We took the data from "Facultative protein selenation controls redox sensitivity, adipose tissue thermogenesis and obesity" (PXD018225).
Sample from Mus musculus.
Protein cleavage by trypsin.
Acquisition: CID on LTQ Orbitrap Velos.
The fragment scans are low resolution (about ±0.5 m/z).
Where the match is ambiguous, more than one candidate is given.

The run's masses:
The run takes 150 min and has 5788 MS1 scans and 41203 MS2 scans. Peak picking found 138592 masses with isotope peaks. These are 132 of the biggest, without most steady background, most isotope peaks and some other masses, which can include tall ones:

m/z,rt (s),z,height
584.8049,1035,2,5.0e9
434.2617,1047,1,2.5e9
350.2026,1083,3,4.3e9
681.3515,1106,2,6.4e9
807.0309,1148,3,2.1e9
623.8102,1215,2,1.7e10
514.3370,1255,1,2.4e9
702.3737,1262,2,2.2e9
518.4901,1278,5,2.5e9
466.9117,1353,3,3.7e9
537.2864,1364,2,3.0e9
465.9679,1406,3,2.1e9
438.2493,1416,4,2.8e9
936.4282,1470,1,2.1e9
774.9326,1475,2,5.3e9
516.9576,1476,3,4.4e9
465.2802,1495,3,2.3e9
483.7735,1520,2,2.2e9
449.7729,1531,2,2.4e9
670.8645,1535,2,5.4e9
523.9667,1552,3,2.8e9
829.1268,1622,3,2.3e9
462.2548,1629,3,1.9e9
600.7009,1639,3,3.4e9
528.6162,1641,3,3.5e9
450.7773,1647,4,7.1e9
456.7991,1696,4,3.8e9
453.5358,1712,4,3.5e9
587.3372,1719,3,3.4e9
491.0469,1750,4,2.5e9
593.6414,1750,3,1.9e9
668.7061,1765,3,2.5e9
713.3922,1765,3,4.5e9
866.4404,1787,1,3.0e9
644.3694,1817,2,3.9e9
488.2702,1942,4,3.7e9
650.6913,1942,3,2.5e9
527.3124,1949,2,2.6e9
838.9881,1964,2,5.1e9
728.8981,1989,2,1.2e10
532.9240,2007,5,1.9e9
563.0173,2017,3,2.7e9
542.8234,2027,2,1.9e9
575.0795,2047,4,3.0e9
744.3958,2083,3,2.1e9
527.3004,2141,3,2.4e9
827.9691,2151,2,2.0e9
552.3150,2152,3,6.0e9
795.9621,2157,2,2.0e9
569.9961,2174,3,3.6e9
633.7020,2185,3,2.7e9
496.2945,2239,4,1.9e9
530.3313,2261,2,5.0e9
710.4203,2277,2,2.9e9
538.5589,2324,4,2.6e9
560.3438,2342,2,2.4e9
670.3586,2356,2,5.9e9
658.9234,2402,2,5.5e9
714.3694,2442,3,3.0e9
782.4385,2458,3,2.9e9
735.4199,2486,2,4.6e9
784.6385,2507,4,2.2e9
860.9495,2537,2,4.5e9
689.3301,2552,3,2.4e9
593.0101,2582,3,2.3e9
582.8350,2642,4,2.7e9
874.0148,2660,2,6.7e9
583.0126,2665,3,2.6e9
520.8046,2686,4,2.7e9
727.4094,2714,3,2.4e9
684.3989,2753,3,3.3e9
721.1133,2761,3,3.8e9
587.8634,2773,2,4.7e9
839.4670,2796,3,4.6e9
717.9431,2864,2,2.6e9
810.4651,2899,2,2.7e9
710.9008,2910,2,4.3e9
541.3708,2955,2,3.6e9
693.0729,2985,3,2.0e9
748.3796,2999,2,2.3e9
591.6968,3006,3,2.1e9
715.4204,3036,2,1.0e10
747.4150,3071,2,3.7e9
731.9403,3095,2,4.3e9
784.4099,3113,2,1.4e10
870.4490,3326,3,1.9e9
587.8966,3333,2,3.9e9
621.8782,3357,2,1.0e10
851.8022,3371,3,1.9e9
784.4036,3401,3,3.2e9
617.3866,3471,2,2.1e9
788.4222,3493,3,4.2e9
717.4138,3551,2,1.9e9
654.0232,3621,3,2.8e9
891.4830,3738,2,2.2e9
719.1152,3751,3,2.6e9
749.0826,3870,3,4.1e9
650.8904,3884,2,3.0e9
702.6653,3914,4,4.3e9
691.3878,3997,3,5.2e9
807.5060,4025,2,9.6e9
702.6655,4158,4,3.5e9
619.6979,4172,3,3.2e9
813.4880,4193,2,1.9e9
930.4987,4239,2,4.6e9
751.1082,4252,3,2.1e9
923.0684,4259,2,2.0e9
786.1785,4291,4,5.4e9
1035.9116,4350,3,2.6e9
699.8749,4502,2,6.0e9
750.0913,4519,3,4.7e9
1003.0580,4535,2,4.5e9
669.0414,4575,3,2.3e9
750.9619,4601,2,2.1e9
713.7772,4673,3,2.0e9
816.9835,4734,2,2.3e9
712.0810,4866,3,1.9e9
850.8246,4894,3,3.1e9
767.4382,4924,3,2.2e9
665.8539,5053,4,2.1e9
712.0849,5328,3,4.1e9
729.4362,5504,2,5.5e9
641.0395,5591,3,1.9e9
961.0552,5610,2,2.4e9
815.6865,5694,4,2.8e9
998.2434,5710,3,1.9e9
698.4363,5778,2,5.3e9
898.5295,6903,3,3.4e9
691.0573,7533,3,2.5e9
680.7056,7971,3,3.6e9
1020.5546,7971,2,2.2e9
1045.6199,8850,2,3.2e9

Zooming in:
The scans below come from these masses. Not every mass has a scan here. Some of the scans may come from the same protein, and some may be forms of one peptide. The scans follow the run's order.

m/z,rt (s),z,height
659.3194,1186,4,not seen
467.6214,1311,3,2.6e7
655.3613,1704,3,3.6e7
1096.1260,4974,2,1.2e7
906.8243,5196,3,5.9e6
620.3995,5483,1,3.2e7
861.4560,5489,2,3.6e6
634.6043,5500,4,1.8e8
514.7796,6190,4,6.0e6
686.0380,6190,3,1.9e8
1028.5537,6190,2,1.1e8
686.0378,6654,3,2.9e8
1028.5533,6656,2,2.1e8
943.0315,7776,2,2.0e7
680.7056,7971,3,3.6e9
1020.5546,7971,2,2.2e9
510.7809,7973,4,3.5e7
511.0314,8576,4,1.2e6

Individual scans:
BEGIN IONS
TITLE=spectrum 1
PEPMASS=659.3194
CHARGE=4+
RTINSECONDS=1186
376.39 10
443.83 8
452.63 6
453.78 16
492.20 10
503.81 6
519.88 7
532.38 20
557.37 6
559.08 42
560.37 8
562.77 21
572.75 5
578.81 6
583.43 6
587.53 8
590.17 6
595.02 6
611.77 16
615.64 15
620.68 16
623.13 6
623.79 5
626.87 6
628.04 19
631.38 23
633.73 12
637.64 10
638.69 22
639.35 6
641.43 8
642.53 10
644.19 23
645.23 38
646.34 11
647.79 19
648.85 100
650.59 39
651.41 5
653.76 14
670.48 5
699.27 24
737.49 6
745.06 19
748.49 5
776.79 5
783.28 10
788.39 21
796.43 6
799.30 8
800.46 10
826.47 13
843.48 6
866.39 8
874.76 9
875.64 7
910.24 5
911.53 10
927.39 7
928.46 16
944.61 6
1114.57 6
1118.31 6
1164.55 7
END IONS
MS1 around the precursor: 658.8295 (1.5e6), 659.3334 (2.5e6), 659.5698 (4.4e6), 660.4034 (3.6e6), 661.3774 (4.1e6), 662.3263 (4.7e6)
Top hit: [TMT6plex]-GGGGGIGGGFGGGSSGFSGGSGFGSISGAR [low]
Fragment assignments:
799.30,b9+
748.49,b17++
928.46,b10-H2O+

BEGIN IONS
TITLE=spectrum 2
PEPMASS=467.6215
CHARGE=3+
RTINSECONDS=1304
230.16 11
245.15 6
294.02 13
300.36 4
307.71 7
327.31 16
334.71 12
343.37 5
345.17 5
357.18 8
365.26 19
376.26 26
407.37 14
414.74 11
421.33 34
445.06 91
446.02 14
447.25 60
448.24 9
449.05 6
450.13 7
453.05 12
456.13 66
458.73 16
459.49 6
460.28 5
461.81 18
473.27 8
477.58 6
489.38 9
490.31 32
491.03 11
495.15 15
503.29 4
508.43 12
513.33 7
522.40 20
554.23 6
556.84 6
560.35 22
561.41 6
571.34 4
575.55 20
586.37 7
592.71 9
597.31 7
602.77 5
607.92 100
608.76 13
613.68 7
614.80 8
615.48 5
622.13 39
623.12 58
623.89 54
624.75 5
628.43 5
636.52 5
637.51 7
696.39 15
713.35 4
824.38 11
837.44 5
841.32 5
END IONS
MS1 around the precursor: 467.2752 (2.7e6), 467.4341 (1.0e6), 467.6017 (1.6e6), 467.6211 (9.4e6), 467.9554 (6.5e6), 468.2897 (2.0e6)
Top hit: [TMT6plex]-RC[Nethylmaleimide]VQIAK[TMT6plex] [high]
From: 1-acyl-sn-glycerol-3-phosphate acyltransferase beta (Agpat2, Q8K3K7)
Fragment assignments:
376.26,y1+
447.25,y2+
560.35,y3+
508.43,y6++
713.35,b3+
841.32,b4+
421.33,b4++
513.33,b6++
597.31,b2-NH3+
696.39,b3-NH3+
586.37,a2+
461.81,precursor-H2O+++
448.24,y2+ isotope
561.41,y3+ isotope

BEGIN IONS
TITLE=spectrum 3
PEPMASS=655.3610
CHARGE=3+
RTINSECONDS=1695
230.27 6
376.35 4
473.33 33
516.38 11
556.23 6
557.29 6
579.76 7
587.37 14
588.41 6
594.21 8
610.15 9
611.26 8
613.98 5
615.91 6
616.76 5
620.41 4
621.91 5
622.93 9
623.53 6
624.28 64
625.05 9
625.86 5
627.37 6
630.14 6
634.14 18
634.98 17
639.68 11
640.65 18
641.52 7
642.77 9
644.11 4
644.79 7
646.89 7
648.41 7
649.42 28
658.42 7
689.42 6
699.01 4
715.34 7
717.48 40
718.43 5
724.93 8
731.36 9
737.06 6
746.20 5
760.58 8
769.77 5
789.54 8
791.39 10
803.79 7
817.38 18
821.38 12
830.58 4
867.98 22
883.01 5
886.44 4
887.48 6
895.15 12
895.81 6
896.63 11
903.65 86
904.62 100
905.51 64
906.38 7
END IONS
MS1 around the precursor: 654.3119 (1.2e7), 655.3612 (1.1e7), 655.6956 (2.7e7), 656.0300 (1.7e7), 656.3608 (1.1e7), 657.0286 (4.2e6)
Top hit: [TMT6plex]-TNAAAMNMGRPFPK[TMT6plex] [high]
From: La-related protein 4 (Larp4, Q8BWW4)
Fragment assignments:
376.35,y1+
473.33,y2+
620.41,y3+
717.48,y4+
689.42,y10++
724.93,y11++
760.58,y12++
817.38,y13++
516.38,b3+
587.37,b4+
658.42,b5+
789.54,b6+
903.65,b7+
624.28,b10++
649.42,precursor-H2O+++
718.43,y4+ isotope

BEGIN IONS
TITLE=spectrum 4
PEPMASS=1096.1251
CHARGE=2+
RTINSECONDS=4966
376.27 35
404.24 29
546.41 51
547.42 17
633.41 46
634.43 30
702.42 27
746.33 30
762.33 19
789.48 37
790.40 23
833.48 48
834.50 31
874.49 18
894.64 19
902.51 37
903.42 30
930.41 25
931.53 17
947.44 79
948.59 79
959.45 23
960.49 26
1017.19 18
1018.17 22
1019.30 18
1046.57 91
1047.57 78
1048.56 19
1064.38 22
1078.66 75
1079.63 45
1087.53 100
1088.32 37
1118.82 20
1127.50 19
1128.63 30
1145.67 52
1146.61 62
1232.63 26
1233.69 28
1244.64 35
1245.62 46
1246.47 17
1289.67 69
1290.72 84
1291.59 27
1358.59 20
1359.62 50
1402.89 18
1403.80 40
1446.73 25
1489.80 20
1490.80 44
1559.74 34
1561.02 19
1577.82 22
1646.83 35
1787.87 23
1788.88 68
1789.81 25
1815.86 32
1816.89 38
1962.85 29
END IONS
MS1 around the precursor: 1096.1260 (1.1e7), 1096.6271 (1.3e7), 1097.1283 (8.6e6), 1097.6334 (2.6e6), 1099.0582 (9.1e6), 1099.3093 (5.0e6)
Top hit: [TMT6plex]-SSPNSSLGSVVNSLSGLK[TMT6plex] [high]
From: DENN domain-containing protein 4C (Dennd4c, A6H8H2)
Fragment assignments:
546.41,y3+
633.41,y4+
746.33,y5+
833.48,y6+
947.44,y7+
1145.67,y9+
1232.63,y10+
1289.67,y11+
1402.89,y12+
1489.80,y13+
894.64,y16++
404.24,b2+
702.42,b5+
789.48,b6+
902.51,b7+
959.45,b8+
1244.64,b11+
1358.59,b12+
1815.86,b17+
1127.50,b10-H2O+
874.49,a7+
376.27,y1+ or a2+
1046.57,b9+ or y8+
1787.87,y16+ or a17+
547.42,y3+ isotope
790.40,b6+ isotope
834.50,y6+ isotope
1816.89,b17+ isotope

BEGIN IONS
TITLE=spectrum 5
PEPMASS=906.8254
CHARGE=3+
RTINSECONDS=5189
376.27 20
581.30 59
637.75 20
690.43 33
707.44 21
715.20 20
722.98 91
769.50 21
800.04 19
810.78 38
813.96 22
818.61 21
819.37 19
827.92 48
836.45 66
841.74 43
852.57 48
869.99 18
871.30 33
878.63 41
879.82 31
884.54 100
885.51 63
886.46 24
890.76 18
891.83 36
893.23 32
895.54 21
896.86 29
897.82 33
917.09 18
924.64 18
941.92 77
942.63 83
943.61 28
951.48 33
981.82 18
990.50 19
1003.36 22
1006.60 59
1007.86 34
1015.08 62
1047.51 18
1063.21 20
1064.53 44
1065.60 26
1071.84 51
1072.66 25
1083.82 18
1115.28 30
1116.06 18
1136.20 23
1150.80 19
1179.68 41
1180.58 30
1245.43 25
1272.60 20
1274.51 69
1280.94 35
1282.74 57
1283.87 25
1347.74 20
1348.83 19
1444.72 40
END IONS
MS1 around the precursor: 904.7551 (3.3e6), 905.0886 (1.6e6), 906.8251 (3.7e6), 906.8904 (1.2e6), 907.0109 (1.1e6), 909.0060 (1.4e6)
Top hit: [TMT6plex]-MSLEGREELPPSVLDEMSLK[TMT6plex] [high]
From: Caspase-8 (Casp8, O89110)
Fragment assignments:
376.27,y1+
707.44,y4+
836.45,y5+
951.48,y6+
1064.53,y7+
1347.74,y10+
1444.72,y11+
722.98,y11++
1015.08,y16++
1136.20,y18++
1179.68,y19++
581.30,b8++
1274.51,b9+
637.75,b9++
827.92,b13++
884.54,b14++
941.92,b15++
1006.60,b16++
1071.84,b17++
1047.51,y7-NH3+
769.50,b12-H2O++
1063.21,b17-H2O++
1065.60,y7+ isotope
1348.83,y10+ isotope

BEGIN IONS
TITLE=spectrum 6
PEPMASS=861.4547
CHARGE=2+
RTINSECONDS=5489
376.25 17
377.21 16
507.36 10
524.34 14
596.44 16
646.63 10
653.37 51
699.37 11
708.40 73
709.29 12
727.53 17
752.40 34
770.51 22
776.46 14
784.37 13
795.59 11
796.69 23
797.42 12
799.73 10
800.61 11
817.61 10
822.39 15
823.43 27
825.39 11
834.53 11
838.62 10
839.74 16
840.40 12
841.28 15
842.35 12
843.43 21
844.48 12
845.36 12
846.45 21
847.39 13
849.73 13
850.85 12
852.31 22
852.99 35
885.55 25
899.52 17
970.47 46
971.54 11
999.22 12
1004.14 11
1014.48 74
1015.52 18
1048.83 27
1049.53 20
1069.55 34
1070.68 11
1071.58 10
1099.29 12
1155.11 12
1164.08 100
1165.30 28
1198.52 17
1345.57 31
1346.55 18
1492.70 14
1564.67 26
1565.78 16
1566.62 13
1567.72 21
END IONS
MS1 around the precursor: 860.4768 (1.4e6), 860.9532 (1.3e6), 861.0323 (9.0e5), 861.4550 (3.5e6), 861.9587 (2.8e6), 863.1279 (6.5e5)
Top hit: [TMT6plex]-FFEVFDNSMK[TMT6plex] [high]
From: Transformation/transcription domain-associated protein (Trrap, A0A1D5RLL4)
Fragment assignments:
376.25,y1+
507.36,y2+
708.40,y4+
823.43,y5+
970.47,y6+
1069.55,y7+
1345.57,y9+
377.21,b1+
524.34,b2+
653.37,b3+
752.40,b4+
899.52,b5+
1014.48,b6+
1198.52,y8+ or b8-NH3+
852.31,precursor-H2O++
709.29,y4+ isotope
971.54,y6+ isotope
1015.52,b6+ isotope
1070.68,y7+ isotope

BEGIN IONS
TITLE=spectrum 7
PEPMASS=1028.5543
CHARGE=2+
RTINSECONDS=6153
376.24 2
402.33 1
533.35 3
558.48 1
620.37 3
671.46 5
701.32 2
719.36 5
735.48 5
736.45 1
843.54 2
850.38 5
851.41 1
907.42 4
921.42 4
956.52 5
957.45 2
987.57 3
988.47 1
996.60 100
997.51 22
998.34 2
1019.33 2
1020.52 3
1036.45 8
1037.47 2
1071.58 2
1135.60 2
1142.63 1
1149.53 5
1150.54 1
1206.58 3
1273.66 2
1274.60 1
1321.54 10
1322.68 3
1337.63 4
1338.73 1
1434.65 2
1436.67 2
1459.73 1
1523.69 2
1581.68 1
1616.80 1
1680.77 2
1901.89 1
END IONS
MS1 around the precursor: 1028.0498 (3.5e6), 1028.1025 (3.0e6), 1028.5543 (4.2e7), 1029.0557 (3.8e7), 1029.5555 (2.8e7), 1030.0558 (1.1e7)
Top hit: [TMT6plex]-TAMSVMADLGDLM[Oxidation]VK[TMT6plex] [high]
From: 1-acyl-sn-glycerol-3-phosphate acyltransferase beta (Agpat2, Q8K3K7)
Fragment assignments:
376.24,y1+
735.48,y4+
907.42,y6+
1020.52,y7+
1135.60,y8+
1337.63,y10+
1523.69,y12+
533.35,b3+
620.37,b4+
719.36,b5+
921.42,b7+
1036.45,b8+
1149.53,b9+
1321.54,b11+
1434.65,b12+
1581.68,b13+
1680.77,b14+
701.32,b5-H2O+
736.45,y4+ isotope
1037.47,b8+ isotope
1150.54,b9+ isotope
1322.68,b11+ isotope
1338.73,y10+ isotope

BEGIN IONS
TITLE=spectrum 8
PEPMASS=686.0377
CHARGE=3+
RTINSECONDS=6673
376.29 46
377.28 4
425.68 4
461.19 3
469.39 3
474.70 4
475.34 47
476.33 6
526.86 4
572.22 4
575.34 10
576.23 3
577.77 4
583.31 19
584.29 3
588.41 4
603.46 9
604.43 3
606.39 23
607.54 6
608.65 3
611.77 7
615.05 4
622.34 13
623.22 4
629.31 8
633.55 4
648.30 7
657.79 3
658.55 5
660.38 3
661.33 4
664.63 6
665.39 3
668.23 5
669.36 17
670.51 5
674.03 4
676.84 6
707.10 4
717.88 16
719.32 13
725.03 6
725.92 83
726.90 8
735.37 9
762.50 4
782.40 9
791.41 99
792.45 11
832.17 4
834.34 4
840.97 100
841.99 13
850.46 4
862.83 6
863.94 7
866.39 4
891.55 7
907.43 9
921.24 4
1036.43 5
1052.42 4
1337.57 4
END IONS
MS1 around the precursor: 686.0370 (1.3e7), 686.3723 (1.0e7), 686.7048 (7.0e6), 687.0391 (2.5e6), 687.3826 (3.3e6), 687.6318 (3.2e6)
Top hit: [TMT6plex]-TAM[Oxidation]SVMADLGDLMVK[TMT6plex] [fairly high]
From: 1-acyl-sn-glycerol-3-phosphate acyltransferase beta (Agpat2, Q8K3K7)
Fragment assignments:
376.29,y1+
475.34,y2+
606.39,y3+
719.32,y4+
891.55,y6+
661.33,y10++
735.37,b5+
866.39,b6+
469.39,b7++
1052.42,b8+
526.86,b8++
583.31,b9++
611.77,b10++
1337.57,b11+
669.36,b11++
725.92,b12++
791.41,b13++
840.97,b14++
588.41,y3-H2O+
782.40,b13-H2O++
377.28,y1+ isotope
476.33,y2+ isotope
607.54,y3+ isotope

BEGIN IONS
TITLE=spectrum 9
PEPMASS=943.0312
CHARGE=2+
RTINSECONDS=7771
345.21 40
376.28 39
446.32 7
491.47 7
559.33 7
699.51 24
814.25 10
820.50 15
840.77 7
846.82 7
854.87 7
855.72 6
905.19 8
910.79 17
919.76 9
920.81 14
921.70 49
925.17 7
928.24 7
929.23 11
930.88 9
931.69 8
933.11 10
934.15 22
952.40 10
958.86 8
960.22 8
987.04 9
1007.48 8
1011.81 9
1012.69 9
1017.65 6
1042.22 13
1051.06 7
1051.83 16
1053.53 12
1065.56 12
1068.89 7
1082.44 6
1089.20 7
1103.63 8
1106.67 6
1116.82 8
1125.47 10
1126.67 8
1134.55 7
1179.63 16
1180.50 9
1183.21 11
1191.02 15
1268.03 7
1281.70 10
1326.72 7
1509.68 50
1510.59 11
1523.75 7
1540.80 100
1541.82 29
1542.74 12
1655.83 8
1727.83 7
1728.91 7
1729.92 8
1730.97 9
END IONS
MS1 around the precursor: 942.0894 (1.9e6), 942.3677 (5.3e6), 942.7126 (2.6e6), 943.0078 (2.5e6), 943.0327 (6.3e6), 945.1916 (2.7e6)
Top hit: [TMT6plex]-N[Deamidated]TLFNLSNFLDK[TMT6plex] [high]
From: Phosphatidylinositol-binding clathrin assembly protein (Picalm, Q7M6Y3) (or a close relative)
Fragment assignments:
376.28,y1+
491.47,y2+
952.40,y6+
1065.56,y7+
1179.63,y8+
1326.72,y9+
1540.80,y11+
345.21,b1+
446.32,b2+
559.33,b3+
820.50,b5+
1134.55,b8+
1281.70,b9+
1509.68,b11+
1523.75,y11-NH3+
1106.67,a8+
934.15,precursor-H2O++
1180.50,y8+ isotope
1510.59,b11+ isotope
1541.82,y11+ isotope

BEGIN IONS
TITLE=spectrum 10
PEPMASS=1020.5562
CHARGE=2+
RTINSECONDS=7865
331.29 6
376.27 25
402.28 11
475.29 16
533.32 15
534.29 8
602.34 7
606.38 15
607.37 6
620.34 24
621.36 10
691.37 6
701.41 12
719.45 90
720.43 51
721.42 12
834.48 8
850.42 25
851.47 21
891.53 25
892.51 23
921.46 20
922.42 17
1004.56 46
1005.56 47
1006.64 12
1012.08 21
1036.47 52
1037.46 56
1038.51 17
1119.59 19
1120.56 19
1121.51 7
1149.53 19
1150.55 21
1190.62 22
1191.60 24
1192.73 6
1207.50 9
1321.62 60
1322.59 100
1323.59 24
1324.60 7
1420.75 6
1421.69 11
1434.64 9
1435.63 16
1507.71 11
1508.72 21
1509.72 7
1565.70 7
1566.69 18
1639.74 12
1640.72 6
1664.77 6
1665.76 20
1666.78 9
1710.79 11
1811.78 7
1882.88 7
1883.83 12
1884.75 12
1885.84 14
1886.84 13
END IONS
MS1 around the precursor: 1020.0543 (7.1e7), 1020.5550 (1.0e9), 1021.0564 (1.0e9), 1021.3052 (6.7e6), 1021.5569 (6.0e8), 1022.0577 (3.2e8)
Relative to scan 8, this peptide measures about 15.99 Da lighter. Recurring here: scan 8's y1+, y2+, y3+, y4+ and y6+. Moved by the same mass: that scan's b6+ to 850.42, b8+ to 1036.47.
Top hit: [TMT6plex]-TAMSVMADLGDLMVK[TMT6plex] [high]
From: 1-acyl-sn-glycerol-3-phosphate acyltransferase beta (Agpat2, Q8K3K7)
Fragment assignments:
376.27,y1+
475.29,y2+
606.38,y3+
719.45,y4+
834.48,y5+
891.53,y6+
1004.56,y7+
1119.59,y8+
1190.62,y9+
1420.75,y11+
1507.71,y12+
331.29,b1+
402.28,b2+
533.32,b3+
620.34,b4+
850.42,b6+
921.46,b7+
1036.47,b8+
1149.53,b9+
1434.64,b12+
1565.70,b13+
1664.77,b14+
602.34,b4-H2O+
691.37,a5+
701.41,b5-H2O+ or y4-H2O+
1321.62,y10+ or b11+
607.37,y3+ isotope
621.36,b4+ isotope
720.43,y4+ isotope

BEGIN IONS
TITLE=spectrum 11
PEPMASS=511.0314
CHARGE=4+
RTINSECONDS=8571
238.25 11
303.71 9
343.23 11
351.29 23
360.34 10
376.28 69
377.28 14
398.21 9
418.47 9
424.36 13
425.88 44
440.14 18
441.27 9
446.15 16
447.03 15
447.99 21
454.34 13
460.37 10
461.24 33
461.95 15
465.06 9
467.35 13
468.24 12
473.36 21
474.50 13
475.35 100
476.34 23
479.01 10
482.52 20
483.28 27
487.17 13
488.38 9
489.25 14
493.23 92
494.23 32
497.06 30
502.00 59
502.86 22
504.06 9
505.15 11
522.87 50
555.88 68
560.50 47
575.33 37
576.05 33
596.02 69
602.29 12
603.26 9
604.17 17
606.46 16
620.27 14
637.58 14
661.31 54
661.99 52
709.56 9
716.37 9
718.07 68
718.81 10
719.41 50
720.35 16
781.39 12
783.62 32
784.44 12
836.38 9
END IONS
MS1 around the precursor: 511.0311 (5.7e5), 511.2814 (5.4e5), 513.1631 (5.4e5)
Top hit: [TMT6plex]-TAMSVMADLGDLMVK[TMT6plex] with an M+1 precursor [high]
From: 1-acyl-sn-glycerol-3-phosphate acyltransferase beta (Agpat2, Q8K3K7)
Fragment assignments:
376.28,y1+
475.35,y2+
606.46,y3+
560.50,y8++
596.02,y9++
620.27,b4+
461.24,b7++
575.33,b9++
718.07,b12++
783.62,b13++
602.29,b4-H2O+
661.31,b11++ or y10++
719.41,y4+ or b5+
377.28,y1+ isotope
476.34,y2+ isotope

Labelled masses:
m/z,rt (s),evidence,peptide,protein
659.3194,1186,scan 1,[TMT6plex]-GGGGGIGGGFGGGSSGFSGGSGFGSISGAR (only a guess),-
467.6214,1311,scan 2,[TMT6plex]-RC[Nethylmaleimide]VQIAK[TMT6plex],Agpat2
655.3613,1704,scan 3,[TMT6plex]-TNAAAMNMGRPFPK[TMT6plex],Larp4
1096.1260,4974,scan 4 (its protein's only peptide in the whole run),[TMT6plex]-SSPNSSLGSVVNSLSGLK[TMT6plex],Dennd4c (rests on one peptide)
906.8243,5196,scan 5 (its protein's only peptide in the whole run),[TMT6plex]-MSLEGREELPPSVLDEMSLK[TMT6plex],Casp8 (rests on one peptide)
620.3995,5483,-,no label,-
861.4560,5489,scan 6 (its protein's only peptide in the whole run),[TMT6plex]-FFEVFDNSMK[TMT6plex],Trrap (rests on one peptide)
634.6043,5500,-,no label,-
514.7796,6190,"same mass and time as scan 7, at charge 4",[TMT6plex]-TAMSVMADLGDLM[Oxidation]VK[TMT6plex],Agpat2
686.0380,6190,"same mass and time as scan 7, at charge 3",[TMT6plex]-TAMSVMADLGDLM[Oxidation]VK[TMT6plex],Agpat2
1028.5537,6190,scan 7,[TMT6plex]-TAMSVMADLGDLM[Oxidation]VK[TMT6plex],Agpat2
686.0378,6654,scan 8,[TMT6plex]-TAM[Oxidation]SVMADLGDLMVK[TMT6plex],Agpat2
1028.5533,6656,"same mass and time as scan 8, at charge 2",[TMT6plex]-TAM[Oxidation]SVMADLGDLMVK[TMT6plex],Agpat2
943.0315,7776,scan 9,[TMT6plex]-N[Deamidated]TLFNLSNFLDK[TMT6plex],Picalm (or a close relative)
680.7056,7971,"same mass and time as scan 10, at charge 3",[TMT6plex]-TAMSVMADLGDLMVK[TMT6plex],Agpat2
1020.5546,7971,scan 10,[TMT6plex]-TAMSVMADLGDLMVK[TMT6plex],Agpat2
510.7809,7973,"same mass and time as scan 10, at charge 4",[TMT6plex]-TAMSVMADLGDLMVK[TMT6plex],Agpat2
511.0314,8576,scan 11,[TMT6plex]-TAMSVMADLGDLMVK[TMT6plex] with an M+1 precursor,Agpat2

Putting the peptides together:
- Scans 2, 7, 8, 10 and 11: 2 peptides of 1-acyl-sn-glycerol-3-phosphate acyltransferase beta (Agpat2, Q8K3K7). These scans cover residues 114-120 and 148-162 of its 278 residues.